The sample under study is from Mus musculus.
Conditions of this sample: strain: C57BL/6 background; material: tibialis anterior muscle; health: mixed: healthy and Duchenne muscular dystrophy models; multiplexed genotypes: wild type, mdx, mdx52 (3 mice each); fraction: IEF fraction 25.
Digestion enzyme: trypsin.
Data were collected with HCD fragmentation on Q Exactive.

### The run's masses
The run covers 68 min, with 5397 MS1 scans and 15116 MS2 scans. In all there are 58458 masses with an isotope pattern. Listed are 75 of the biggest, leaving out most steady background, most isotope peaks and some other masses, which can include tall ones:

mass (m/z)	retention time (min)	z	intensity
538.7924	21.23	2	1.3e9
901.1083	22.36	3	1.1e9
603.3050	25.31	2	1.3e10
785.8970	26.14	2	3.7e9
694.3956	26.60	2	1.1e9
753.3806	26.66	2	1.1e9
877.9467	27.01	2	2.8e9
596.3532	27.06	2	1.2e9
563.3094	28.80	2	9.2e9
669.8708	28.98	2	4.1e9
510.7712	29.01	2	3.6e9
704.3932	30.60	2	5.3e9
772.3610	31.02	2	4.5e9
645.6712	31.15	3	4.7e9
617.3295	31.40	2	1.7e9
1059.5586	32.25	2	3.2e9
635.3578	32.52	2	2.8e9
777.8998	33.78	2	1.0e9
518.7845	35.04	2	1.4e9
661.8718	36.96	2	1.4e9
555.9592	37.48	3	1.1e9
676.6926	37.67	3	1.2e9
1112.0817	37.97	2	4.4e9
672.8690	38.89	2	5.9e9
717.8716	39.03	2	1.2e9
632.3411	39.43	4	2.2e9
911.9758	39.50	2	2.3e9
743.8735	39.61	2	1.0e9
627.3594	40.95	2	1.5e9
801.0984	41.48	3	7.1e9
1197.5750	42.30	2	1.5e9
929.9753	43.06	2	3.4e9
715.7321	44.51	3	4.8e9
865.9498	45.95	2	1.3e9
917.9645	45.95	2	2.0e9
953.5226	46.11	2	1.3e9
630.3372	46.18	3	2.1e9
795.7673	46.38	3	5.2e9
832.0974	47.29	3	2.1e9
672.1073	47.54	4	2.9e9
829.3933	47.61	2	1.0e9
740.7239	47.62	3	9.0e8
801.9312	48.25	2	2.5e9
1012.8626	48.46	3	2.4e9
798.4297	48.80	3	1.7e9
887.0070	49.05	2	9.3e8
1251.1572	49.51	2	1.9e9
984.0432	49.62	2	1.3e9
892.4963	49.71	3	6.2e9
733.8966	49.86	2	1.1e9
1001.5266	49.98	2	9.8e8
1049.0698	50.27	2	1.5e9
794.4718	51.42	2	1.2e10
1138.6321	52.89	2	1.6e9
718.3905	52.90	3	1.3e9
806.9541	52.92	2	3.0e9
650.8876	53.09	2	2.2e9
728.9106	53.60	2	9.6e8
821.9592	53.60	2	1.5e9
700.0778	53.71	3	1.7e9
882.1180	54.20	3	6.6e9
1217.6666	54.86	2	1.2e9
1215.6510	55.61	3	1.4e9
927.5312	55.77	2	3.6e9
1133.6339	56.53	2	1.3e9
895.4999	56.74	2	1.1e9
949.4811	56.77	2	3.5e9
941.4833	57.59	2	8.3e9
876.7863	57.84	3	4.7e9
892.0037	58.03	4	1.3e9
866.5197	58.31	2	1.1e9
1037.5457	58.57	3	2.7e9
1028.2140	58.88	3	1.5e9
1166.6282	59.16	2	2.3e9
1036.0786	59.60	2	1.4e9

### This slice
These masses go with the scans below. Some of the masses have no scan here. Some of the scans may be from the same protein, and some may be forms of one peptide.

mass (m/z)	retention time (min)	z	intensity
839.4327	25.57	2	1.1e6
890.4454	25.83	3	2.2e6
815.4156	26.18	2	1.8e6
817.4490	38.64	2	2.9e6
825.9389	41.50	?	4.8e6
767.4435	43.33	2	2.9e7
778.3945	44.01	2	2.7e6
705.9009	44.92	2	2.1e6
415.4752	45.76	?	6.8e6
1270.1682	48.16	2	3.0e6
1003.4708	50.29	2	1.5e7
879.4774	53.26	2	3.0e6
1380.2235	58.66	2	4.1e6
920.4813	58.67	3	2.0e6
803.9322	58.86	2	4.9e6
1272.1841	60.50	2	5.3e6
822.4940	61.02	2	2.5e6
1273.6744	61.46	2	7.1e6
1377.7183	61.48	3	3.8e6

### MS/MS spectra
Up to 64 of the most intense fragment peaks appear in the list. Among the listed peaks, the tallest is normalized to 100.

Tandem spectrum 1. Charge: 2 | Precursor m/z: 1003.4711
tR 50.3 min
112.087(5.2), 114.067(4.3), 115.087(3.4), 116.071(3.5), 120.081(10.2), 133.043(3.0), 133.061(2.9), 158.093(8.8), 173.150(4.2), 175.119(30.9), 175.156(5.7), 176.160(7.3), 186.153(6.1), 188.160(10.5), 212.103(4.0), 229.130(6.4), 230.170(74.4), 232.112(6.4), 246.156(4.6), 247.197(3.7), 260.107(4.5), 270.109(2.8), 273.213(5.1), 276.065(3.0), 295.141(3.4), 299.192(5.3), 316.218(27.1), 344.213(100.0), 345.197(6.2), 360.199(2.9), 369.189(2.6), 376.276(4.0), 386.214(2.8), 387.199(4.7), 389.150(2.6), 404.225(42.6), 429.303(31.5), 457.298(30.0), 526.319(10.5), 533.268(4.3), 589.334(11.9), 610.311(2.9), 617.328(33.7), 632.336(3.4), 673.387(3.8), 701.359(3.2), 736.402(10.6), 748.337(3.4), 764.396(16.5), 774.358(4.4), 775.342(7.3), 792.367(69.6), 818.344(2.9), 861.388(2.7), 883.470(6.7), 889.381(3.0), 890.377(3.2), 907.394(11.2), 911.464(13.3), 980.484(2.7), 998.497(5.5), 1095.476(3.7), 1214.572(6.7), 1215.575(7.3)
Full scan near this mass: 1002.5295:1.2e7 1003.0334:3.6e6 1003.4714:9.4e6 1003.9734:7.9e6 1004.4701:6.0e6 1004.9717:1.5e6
Fragment ions: Imm-R-17 112.087, Imm-F 120.081, Imm-C(cam) 133.043, y1-17 158.093, y1 175.119, y2-17 229.130, whole tag 230.170, int C(cam)V-28 232.112, y2 246.156, int C(cam)V 260.107, int N(deam)C(cam) 276.065, a1 316.218, b1 344.213, y4-18 386.214, y4-17 387.199, int C(cam)VE 389.150, y4 404.225, a2 429.303, b2 457.298, y5 533.268, a3 589.334, b3 617.328, y6 632.336, a4 736.402, b4 764.396, y7-18 774.358, y7-17 775.342, y7 792.367, a5 883.470, y8-18 889.381, y8-18 isotope 890.377, y8 907.394, b5 911.464, b6-18 980.484, b6 998.497, y10 1095.476, b8 1214.572, b8 isotope 1215.575
Assignment: (tmt)-NIC(cam)FFSTN(deam)C(cam)VEGTAR
How sure: secure, 99%
From: Sodium/potassium-transporting ATPase subunit alpha-2 (Atp1a2, Q6PIE5)

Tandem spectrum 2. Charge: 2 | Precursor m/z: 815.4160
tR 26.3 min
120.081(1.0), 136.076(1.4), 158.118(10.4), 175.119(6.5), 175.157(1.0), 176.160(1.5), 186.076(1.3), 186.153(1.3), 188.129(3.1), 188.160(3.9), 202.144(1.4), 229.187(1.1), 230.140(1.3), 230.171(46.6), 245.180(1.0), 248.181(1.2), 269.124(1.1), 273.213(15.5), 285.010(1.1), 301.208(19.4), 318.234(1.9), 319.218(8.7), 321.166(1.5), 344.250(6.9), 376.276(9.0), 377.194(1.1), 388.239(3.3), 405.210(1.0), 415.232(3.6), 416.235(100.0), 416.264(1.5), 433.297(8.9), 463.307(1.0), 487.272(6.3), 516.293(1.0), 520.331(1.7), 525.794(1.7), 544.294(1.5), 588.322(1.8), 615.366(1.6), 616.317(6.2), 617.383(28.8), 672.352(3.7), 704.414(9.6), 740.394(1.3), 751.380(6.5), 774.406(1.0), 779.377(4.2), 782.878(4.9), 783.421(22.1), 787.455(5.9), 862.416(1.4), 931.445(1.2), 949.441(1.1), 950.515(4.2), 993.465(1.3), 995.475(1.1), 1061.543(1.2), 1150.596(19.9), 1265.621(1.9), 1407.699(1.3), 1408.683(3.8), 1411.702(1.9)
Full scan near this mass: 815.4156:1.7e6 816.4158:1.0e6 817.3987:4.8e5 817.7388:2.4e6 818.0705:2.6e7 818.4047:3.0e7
Fragment ions: Imm-Y 136.076, whole tag 230.171, a1 273.213, b1 301.208, y1 376.276, a2 388.239, b2 416.235, y2 433.297, b3 487.272, y3 520.331, a4 588.322, b4 616.317, y4 617.383, y5 704.414, a5 751.380, b5 779.377, parent-64^2 783.421, y6-64 787.455, b6-64 862.416, y7-64 950.515, y9-64 1150.596, y10-64 1265.621
Assignment: (tmt)-AN(deam)AEYM(ox)SPSGK(tmt)
How sure: secure, 99%
From: Metaxin-2 (Mtx2, O88441)

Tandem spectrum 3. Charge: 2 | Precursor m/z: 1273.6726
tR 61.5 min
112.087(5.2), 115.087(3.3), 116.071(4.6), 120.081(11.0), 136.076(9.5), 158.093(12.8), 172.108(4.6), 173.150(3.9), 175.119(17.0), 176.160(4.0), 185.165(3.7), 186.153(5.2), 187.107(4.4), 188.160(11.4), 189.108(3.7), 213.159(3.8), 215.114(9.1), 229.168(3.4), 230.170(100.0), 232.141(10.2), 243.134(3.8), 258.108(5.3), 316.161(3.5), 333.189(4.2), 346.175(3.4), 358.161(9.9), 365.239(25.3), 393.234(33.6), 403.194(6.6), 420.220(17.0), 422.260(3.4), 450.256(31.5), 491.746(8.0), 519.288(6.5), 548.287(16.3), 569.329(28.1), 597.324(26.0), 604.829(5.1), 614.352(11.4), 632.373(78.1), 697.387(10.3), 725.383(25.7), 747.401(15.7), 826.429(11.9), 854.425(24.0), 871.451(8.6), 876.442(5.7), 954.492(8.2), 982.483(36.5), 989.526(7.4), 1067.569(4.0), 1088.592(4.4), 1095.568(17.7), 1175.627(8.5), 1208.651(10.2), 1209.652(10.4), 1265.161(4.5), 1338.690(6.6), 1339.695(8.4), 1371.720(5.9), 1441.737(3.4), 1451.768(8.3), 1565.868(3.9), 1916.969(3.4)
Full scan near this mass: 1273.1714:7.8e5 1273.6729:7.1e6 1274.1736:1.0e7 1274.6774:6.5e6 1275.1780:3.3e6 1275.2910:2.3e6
Fragment ions: Imm-R-17 112.087, Imm-F 120.081, Imm-Y 136.076, y1-17 158.093, y1 175.119, int VL-28 185.165, int SV 187.107, int VL 213.159, y2-17 215.114, whole tag 230.170, y2 232.141, int LE 243.134, int QE 258.108, y3-17 316.161, y3 333.189, int LED 358.161, a1 365.239, b1 393.234, y4-17 403.194, y4 420.220, a2 422.260, b2 450.256, y5 519.288, a3 569.329, b3 597.324, y6 632.373, a4 697.387, b4 725.383, y7 747.401, a5 826.429, b5 854.425, y8 876.442, a6 954.492, b6 982.483, y9 989.526, a7 1067.569, y10 1088.592, b7 1095.568, y11 1175.627, b8 1208.651, b8 isotope 1209.652, parent-17^2 1265.161, y12 1338.690, y12 isotope 1339.695, b9 1371.720, y13 1451.768
Assignment: (tmt)-YGFQEQLLYSVLEDLVSTGR
How sure: secure, 99%
From: E3 UFM1-protein ligase 1 (Ufl1, Q8CCJ3)

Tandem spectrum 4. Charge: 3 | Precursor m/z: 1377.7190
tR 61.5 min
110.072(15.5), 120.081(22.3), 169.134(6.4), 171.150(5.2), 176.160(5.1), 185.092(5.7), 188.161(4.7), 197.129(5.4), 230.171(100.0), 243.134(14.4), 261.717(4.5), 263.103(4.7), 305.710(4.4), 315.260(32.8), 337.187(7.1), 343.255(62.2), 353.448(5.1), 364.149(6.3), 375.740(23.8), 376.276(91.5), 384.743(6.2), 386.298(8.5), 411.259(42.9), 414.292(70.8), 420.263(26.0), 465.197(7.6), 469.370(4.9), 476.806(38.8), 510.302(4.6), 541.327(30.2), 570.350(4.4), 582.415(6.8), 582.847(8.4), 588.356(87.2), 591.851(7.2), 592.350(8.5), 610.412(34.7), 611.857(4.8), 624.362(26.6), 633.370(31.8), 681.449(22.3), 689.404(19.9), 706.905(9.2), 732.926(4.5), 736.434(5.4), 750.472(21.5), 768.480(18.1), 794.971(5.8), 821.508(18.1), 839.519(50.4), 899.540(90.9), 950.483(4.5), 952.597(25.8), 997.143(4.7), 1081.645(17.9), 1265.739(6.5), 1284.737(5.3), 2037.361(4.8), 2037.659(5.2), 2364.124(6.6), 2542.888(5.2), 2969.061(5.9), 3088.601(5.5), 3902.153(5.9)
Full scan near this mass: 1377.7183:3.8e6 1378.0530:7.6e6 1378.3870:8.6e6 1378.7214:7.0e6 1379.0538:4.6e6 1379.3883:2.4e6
Fragment ions: Imm-H 110.072, Imm-F 120.081, int PV-28 169.134, int PV 197.129, whole tag 230.171, int LE 243.134, int FD 263.103, a1 315.260, b1 343.255, int TFD 364.149, y1 376.276, a2 386.298, b2 414.292, int TTFD 465.197, y3-18 570.350, a4 582.415, y3 588.356, b4 610.412, b5 681.449, y4 689.404, b6-18 750.472, b6 768.480, b7-18 821.508, b7 839.519, y6 899.540, b8 952.597, b9 1081.645, b11-18 1265.739
Assignment: (tmt)-IAPVASALETTFDVVAAFSGVDLEGGTC(cam)SHPLTPDK(tmt)
How sure: probable, 90%
From: Isoleucine--tRNA ligase, mitochondrial (Iars2, Q8BIJ6)

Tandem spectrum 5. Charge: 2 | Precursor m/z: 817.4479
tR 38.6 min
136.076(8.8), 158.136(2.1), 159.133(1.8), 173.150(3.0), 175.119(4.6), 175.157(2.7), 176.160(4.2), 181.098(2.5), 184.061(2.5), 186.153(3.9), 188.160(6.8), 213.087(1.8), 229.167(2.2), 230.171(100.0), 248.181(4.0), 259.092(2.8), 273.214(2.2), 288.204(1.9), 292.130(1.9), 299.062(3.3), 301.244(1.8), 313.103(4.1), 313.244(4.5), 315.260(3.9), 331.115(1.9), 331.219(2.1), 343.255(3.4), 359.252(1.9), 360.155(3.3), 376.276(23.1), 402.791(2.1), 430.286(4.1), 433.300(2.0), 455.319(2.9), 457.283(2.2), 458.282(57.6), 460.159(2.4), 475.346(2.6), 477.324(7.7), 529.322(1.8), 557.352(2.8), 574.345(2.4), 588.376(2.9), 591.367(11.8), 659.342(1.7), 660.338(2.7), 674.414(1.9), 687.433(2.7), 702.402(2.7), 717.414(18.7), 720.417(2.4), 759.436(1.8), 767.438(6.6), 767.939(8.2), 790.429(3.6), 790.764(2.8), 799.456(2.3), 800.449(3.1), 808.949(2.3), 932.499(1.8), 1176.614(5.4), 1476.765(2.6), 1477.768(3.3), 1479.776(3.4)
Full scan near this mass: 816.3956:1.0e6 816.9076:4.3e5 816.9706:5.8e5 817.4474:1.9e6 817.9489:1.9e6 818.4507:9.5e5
Fragment ions: whole tag 230.171, y1-17 359.252, int PFD 360.155, y1 376.276, a1 430.286, b1 458.282, y2 477.324, y3-17 574.345, y3 591.367, a3 674.414, b3 702.402, y4 720.417, y5-18 799.456, y6 932.499, y8 1176.614
Assignment: (tmt)-K(succ)PFDPENTK(tmt)
How sure: probable, 90%
From: Alpha-1-antitrypsin 1-5 (Serpina1e, Q00898)

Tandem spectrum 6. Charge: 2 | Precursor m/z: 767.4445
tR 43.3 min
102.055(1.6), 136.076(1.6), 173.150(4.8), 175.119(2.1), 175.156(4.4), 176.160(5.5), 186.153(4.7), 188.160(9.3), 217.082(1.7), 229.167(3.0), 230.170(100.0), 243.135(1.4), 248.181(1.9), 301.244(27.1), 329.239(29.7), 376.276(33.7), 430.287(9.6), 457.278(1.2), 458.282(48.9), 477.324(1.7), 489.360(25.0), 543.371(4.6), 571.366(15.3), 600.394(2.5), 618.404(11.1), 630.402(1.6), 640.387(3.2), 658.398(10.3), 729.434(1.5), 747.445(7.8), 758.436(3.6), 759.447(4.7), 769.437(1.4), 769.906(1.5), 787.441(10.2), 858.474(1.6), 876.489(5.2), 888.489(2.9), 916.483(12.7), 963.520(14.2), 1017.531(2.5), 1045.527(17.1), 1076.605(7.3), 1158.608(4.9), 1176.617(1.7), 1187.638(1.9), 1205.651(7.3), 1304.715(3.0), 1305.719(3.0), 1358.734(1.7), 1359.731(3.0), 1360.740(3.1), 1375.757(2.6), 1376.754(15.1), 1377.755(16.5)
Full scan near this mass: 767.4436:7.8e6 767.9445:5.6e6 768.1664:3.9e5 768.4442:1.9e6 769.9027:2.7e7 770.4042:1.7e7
Fragment ions: Imm-E 102.055, int SE 217.082, whole tag 230.170, int EL 243.135, a1 301.244, b1 329.239, y1 376.276, a2 430.287, b2 458.282, y2 489.360, a3 543.371, b3 571.366, y3-18 600.394, y3 618.404, a4 630.402, b4-18 640.387, b4 658.398, y4-18 729.434, y4 747.445, parent-18^2 758.436, a5 759.447, b5-18 769.437, b5 787.441, y5-18 858.474, y5 876.489, a6 888.489, b6 916.483, y6 963.520, a7 1017.531, b7 1045.527, y7 1076.605, b8 1158.608, y8-18 1187.638, y8 1205.651
Assignment: (tmt)-VELSEEELK(tmt)
How sure: secure, 99%
From: X-ray repair cross-complementing protein 6 (Xrcc6, P23475)

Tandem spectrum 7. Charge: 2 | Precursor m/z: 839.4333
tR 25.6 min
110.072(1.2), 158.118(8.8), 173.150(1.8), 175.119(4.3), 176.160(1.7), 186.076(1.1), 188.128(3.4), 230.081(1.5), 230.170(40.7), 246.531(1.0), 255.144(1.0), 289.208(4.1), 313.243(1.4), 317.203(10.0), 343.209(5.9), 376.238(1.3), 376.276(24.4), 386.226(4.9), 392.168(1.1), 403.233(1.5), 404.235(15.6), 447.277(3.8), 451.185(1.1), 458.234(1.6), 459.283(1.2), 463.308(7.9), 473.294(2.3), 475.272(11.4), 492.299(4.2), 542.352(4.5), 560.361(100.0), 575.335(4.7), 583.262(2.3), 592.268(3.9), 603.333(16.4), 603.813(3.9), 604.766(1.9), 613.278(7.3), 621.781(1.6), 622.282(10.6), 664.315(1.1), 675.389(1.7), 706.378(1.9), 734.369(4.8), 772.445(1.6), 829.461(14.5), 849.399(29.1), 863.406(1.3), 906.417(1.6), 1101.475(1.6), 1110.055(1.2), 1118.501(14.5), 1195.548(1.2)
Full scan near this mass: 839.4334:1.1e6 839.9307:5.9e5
Fragment ions: whole tag 230.170, a1 289.208, b1 317.203, a2 376.238, y1 376.276, b2-18 386.226, b2 404.235, a3 447.277, y2 463.308, b3 475.272, y3-18 542.352, y3 560.361, a4 575.335, b4 603.333, y4 675.389, a5 706.378, b5 734.369, y5 772.445, y6 829.461, b6 849.399, b7 906.417, b9-17 1101.475, b9 1118.501
Assignment: (tmt)-SSAQMDGPDPSK(tmt)
How sure: secure, 99%
From: Nicotinamide/nicotinic acid mononucleotide adenylyltransferase 3 (Nmnat3, Q99JR6)

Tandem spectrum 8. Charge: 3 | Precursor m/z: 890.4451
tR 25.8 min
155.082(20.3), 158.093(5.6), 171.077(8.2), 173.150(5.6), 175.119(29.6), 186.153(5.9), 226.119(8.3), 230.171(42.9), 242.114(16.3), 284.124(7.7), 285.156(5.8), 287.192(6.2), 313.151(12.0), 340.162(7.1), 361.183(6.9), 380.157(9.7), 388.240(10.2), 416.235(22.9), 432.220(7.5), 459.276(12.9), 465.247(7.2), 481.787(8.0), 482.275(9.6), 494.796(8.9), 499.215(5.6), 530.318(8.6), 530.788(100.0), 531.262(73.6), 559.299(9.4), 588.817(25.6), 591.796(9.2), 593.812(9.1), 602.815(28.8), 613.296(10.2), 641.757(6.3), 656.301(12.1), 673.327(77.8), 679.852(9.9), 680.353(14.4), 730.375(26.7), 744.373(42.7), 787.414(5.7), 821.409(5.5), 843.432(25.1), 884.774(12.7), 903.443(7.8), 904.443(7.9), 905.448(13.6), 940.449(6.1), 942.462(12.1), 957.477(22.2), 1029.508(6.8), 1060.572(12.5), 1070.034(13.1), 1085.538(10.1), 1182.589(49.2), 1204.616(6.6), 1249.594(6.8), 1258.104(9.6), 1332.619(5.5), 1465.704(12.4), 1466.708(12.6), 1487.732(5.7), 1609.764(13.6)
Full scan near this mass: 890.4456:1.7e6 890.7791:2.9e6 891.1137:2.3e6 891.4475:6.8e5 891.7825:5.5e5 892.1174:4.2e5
Fragment ions: int PG 155.082, y1-17 158.093, int P(ox)G 171.077, y1 175.119, int PGA 226.119, whole tag 230.171, int GSP 242.114, int PGE 284.124, int NGL 285.156, b1 287.192, int P(ox)GAA 313.151, int PGAN 340.162, y3 361.183, a2 388.240, b2 416.235, y4 432.220, int P(ox)GAAGE 499.215, int DGK(tmt) 530.318, b6^2 530.788, b3 531.262, b7^2 559.299, y13^2 591.796, b8-18^2 593.812, b8^2 602.815, y7-17 656.301, y7 673.327, b10^2 679.852, b10^2 isotope 680.353, b11^2 744.373, b13^2 821.409, y9 843.432, parent-17^3 884.774, y10-17 940.449, b16^2 942.462, y10 957.477, b6 1060.572, y21^2 1070.034, y12 1085.538, y13 1182.589, b8 1204.616, y16 1465.704, y16 isotope 1466.708, b11 1487.732, y18 1609.764
Assignment: (tmt)-GEDGK(tmt)DGSPGEPGANGLP(ox)GAAGER
How sure: favoured, 70%
Alternatives: another sequence or form [outside chance, 30%]
From: Collagen alpha-1(III) chain (Col3a1, P08121), if the peptide is right

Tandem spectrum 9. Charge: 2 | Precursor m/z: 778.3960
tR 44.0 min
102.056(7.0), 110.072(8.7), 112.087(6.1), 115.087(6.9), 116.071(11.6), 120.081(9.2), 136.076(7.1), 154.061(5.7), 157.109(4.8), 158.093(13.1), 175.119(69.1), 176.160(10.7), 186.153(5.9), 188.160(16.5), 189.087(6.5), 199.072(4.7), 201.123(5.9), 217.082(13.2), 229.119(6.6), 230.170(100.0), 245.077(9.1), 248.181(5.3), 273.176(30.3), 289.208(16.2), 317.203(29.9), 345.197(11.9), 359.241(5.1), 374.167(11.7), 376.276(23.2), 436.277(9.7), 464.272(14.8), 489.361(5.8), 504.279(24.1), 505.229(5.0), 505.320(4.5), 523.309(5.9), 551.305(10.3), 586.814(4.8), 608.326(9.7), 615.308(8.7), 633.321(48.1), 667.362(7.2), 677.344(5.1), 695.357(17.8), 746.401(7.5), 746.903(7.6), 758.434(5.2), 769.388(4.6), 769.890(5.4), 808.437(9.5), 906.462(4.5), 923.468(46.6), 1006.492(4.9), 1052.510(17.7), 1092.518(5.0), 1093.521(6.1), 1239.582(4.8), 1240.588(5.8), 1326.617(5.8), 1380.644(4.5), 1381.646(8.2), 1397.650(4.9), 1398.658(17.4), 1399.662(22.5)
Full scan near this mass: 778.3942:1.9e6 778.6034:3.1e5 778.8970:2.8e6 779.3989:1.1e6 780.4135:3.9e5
Fragment ions: Imm-E 102.056, Imm-R-17 112.087, Imm-F 120.081, y1-18 157.109, y1-17 158.093, y1 175.119, int SE-28 189.087, int SE-18 199.072, int SL 201.123, int SE 217.082, int LD 229.119, whole tag 230.170, int DE 245.077, a1 289.208, b1 317.203, y3-17 374.167, a2 436.277, b2 464.272, y4 504.279, a3 523.309, b3 551.305, b4 608.326, y5-18 615.308, y5 633.321, a5 667.362, b5-18 677.344, b5 695.357, parent-18^2 769.388, parent-18^2 isotope 769.890, b6 808.437, b7 923.468, b8 1052.510, y10 1092.518, y10 isotope 1093.521, y11 1239.582, y11 isotope 1240.588
Assignment: (tmt)-SFSGSLDELSER
How sure: secure, 99%
From: Fibrinogen alpha chain (Fga, E9PV24)

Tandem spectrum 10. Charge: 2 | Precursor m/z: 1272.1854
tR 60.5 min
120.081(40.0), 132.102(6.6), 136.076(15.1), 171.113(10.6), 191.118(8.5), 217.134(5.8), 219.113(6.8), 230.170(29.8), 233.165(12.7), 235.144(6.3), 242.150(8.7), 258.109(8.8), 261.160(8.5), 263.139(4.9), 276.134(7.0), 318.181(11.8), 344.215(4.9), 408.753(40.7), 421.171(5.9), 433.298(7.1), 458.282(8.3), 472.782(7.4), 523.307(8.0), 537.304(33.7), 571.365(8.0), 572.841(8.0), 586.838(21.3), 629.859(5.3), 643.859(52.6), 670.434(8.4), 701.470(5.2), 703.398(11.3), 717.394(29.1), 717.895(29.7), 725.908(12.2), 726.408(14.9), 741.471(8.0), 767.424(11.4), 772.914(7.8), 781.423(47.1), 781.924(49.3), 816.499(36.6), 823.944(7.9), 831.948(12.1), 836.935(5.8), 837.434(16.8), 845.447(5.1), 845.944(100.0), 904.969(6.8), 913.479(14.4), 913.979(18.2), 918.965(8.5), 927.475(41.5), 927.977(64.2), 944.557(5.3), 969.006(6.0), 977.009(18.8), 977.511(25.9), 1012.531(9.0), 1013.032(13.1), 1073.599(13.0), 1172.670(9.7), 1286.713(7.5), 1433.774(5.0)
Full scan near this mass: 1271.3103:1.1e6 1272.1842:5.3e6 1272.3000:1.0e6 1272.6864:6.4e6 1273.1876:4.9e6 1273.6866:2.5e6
Fragment ions: Imm-F 120.081, y1 132.102, Imm-Y 136.076, whole tag 230.170, y3-18 242.150, int VAF 318.181, b1 344.215, int QEY 421.171, b2 701.470, b9-17^2 772.914, b9^2 781.423, b9^2 isotope 781.924, b3 816.499, b10-18^2 836.935, b10-17^2 837.434, b10^2 845.944, b11-17^2 918.965, b11^2 927.475, b11^2 isotope 927.977, b4 944.557, b12^2 977.009, b12^2 isotope 977.511, b13^2 1012.531, b13^2 isotope 1013.032, b5 1073.599, b6 1172.670, b7 1286.713, b8 1433.774
Assignment: (tmt)-NK(tmt)DQEVNFQEYVAFLGAL
How sure: secure, 99%
From: Protein S100-A6 (S100a6, P14069)

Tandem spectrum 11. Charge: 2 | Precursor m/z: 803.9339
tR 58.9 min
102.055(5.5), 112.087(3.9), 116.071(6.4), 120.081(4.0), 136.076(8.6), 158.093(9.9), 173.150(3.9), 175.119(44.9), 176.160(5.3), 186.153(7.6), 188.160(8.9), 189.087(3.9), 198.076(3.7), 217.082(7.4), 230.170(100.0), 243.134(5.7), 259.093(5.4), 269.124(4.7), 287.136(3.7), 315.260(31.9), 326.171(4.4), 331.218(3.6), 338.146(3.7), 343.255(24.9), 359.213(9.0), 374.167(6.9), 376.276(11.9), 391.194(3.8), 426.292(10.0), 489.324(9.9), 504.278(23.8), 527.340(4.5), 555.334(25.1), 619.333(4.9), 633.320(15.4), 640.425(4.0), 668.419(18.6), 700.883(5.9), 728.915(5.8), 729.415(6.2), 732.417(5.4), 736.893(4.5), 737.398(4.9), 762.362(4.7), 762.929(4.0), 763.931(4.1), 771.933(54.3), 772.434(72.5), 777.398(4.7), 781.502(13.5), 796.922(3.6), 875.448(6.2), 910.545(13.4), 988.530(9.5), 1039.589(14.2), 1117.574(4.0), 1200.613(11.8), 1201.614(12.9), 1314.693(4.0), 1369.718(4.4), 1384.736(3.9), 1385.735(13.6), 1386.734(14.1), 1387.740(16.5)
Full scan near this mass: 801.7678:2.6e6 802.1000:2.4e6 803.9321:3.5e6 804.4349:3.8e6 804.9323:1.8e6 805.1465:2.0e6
Fragment ions: Imm-E 102.055, Imm-R-17 112.087, y1-17 158.093, y1 175.119, whole tag 230.170, y2-17 287.136, a1 315.260, b1 343.255, y3-17 374.167, y3 391.194, b2-64 426.292, y4 504.278, b3-64 555.334, b3 619.333, y5 633.320, b4-64 668.419, b4 732.417, y6 762.362, parent-64^2 771.933, parent-64^2 isotope 772.434, b5-64 781.502, y7 875.448, b6-64 910.545, y8 988.530, b7-64 1039.589, y9 1117.574, y10-64 1200.613, y10-64 isotope 1201.614
Assignment: (tmt)-LM(ox)ELLEEISER
How sure: secure, 99%
From: N-alpha-acetyltransferase 20 (Naa20, P61600)

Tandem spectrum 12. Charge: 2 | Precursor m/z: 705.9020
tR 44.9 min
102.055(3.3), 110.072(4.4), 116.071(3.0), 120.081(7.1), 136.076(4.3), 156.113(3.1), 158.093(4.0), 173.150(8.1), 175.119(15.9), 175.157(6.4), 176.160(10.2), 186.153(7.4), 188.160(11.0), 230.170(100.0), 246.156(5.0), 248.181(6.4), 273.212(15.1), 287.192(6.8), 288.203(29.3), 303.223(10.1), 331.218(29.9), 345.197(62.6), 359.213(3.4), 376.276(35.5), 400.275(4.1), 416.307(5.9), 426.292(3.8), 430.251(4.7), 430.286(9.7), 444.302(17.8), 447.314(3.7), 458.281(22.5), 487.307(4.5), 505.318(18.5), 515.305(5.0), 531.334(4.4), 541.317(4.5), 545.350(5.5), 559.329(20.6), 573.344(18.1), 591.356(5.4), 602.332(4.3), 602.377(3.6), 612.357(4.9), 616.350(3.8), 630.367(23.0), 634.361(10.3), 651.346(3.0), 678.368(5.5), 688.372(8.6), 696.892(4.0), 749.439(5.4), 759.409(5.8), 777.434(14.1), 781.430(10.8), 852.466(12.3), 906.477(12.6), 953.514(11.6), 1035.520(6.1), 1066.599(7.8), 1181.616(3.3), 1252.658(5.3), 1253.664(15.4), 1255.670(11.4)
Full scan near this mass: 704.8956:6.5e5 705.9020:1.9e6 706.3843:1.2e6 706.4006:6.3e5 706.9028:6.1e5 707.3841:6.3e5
Fragment ions: Imm-E 102.055, Imm-F 120.081, whole tag 230.170, b1 345.197, y1 376.276, a2 430.286, b2 458.281, y2-18 487.307, y2 505.318, a3 531.334, b3-18 541.317, b3 559.329, b4-18 612.357, y3-18 616.350, b4 630.367, y3 634.361, parent-18^2 696.892, a5 749.439, b5 777.434, y4 781.430, y5 852.466, b6 906.477, y6 953.514, b7 1035.520, y7 1066.599
Assignment: (tmt)-DLTAFEEK(tmt)
How sure: secure, 99%
From: Guanine nucleotide exchange factor DBS (Mcf2l, Q64096)

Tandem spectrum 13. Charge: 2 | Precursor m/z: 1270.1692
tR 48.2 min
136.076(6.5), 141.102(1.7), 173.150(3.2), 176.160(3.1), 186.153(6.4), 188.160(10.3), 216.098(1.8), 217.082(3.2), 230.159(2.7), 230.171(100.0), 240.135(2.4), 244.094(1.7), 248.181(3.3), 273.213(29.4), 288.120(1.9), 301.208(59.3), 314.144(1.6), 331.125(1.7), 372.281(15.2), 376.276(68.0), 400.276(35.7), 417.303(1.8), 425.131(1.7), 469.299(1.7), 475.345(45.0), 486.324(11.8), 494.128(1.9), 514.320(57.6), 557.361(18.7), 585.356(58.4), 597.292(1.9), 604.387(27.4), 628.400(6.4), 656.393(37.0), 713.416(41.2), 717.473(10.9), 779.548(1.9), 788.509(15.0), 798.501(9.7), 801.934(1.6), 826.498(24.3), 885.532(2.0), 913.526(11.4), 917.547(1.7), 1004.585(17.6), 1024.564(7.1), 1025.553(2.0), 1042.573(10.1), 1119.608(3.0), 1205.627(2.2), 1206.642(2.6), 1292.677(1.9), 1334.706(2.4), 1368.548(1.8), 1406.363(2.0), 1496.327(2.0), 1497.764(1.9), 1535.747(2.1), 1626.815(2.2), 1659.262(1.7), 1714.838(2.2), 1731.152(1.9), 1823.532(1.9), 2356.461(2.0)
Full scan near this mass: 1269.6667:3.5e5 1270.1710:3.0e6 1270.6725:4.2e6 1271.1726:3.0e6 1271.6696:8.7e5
Fragment ions: Imm-Y 136.076, int SQ 216.098, int SE 217.082, whole tag 230.171, int QD 244.094, a1 273.213, int SEA 288.120, b1 301.208, int NAAG 314.144, int SQD 331.125, a2 372.281, y1 376.276, b2 400.276, y2 475.345, a3 486.324, b3 514.320, a4 557.361, b4 585.356, y3 604.387, a5 628.400, b5 656.393, b6 713.416, y4 717.473, y5 788.509, a7 798.501, b7 826.498, a8 885.532, b8 913.526, y6 917.547, y7 1004.585, b9-18 1024.564, b9-17 1025.553, b9 1042.573, y8 1119.608, b10 1205.627, b11 1292.677, y10 1334.706, y11 1497.764, b13 1535.747, y12 1626.815
Assignment: (tmt)-AVNAAGLSEYSQDSEAIEVK(tmt)
How sure: secure, 99%
From: Myomesin-1 (Myom1, Q62234)

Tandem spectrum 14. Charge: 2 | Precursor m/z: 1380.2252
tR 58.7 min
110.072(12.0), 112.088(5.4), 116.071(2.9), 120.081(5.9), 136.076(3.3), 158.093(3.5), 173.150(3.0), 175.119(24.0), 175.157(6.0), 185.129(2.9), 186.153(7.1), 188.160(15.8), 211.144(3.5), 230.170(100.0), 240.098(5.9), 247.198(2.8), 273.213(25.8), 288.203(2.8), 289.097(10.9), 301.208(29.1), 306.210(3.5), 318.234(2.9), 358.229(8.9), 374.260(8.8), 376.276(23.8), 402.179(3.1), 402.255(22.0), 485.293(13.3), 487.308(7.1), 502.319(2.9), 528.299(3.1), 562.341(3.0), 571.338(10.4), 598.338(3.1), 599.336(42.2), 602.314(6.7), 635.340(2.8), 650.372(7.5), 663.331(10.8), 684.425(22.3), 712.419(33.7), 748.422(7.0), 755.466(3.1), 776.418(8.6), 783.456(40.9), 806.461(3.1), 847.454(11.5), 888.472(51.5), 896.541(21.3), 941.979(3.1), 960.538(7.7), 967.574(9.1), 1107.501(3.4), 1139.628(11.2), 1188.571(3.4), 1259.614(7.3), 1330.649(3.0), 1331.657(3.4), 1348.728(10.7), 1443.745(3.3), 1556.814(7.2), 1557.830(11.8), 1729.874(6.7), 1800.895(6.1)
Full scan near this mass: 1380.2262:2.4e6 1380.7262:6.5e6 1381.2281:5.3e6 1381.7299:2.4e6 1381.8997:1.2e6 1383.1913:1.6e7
Fragment ions: Imm-R-17 112.088, y1-17 158.093, y1 175.119, whole tag 230.170, a1 273.213, y2 288.203, b1 301.208, a2 374.260, int C(cam)QL 402.179, b2 402.255, b3-64 485.293, b4-64 599.336, a4 635.340, b4 663.331, b5-64 712.419, a5 748.422, b5 776.418, b6-64 783.456, b6 847.454, y7 888.472, b7-64 896.541, b7 960.538, b8-64 967.574, b10-64 1139.628, y10 1188.571, y11 1259.614, y12 1330.649, y12 isotope 1331.657, y13 1443.745, y14 1556.814, y14 isotope 1557.830
Assignment: (tmt)-ATM(ox)NLALAGDILAAGQDAQC(cam)QLLR
How sure: secure, 99%
From: Guanine nucleotide-exchange factor SEC12 (Preb, Q9WUQ2)

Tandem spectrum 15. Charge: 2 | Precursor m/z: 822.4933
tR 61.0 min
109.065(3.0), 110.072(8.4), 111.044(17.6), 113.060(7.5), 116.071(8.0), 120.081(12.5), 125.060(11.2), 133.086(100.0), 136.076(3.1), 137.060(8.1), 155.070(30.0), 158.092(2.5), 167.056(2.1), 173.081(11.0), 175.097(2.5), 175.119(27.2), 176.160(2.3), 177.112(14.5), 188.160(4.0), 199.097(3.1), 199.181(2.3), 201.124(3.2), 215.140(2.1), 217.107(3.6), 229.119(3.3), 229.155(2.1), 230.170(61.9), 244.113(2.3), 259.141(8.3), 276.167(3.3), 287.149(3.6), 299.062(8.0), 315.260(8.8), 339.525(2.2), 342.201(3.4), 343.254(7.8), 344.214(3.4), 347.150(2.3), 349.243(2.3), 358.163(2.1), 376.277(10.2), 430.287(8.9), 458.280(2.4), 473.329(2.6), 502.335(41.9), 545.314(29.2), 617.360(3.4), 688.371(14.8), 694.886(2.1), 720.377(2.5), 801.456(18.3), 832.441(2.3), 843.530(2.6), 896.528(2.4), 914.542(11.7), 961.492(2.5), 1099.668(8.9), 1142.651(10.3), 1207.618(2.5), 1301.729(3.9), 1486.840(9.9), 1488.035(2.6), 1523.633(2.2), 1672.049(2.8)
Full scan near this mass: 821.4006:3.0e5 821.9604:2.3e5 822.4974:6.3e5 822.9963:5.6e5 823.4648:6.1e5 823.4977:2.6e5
Fragment ions: y1-17 158.092, y1 175.119, whole tag 230.170, y2-17 259.141, y2 276.167, a1 315.260, int LID 342.201, b1 343.254, b2 430.287, y4 502.335, b3 545.314, y5 617.360, b4 688.371, b5 801.456, y7 843.530, b6-18 896.528, b6 914.542, y9 1099.668, b8 1142.651, y11 1301.729
Assignment: (tmt)-LSDE(me)ILIDILTR
How sure: probable, 90%
From: Hexokinase-1 (Hk1, P17710)

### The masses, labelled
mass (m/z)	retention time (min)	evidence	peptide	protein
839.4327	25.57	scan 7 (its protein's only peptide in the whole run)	(tmt)-SSAQMDGPDPSK(tmt)	Nmnat3 (rests on one peptide)
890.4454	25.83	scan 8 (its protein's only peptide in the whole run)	(tmt)-GEDGK(tmt)DGSPGEPGANGLP(ox)GAAGER (uncertain)	Col3a1, if the peptide is right (rests on one peptide)
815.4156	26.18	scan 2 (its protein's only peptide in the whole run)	(tmt)-AN(deam)AEYM(ox)SPSGK(tmt)	Mtx2 (rests on one peptide)
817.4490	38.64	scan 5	(tmt)-K(succ)PFDPENTK(tmt)	Serpina1e
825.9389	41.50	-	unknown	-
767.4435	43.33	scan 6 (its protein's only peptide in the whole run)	(tmt)-VELSEEELK(tmt)	Xrcc6 (rests on one peptide)
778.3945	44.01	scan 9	(tmt)-SFSGSLDELSER	Fga
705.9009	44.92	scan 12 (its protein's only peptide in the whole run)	(tmt)-DLTAFEEK(tmt)	Mcf2l (rests on one peptide)
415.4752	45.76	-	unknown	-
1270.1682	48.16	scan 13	(tmt)-AVNAAGLSEYSQDSEAIEVK(tmt)	Myom1
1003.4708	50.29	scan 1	(tmt)-NIC(cam)FFSTN(deam)C(cam)VEGTAR	Atp1a2
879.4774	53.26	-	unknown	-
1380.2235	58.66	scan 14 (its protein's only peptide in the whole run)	(tmt)-ATM(ox)NLALAGDILAAGQDAQC(cam)QLLR	Preb (rests on one peptide)
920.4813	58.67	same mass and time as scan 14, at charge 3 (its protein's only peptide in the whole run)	(tmt)-ATM(ox)NLALAGDILAAGQDAQC(cam)QLLR	Preb (rests on one peptide)
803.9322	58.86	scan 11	(tmt)-LM(ox)ELLEEISER	Naa20
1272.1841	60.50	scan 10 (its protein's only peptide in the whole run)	(tmt)-NK(tmt)DQEVNFQEYVAFLGAL	S100a6 (rests on one peptide)
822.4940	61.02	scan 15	(tmt)-LSDE(me)ILIDILTR	Hk1
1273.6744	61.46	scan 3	(tmt)-YGFQEQLLYSVLEDLVSTGR	Ufl1
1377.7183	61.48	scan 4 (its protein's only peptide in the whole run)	(tmt)-IAPVASALETTFDVVAAFSGVDLEGGTC(cam)SHPLTPDK(tmt)	Iars2 (rests on one peptide)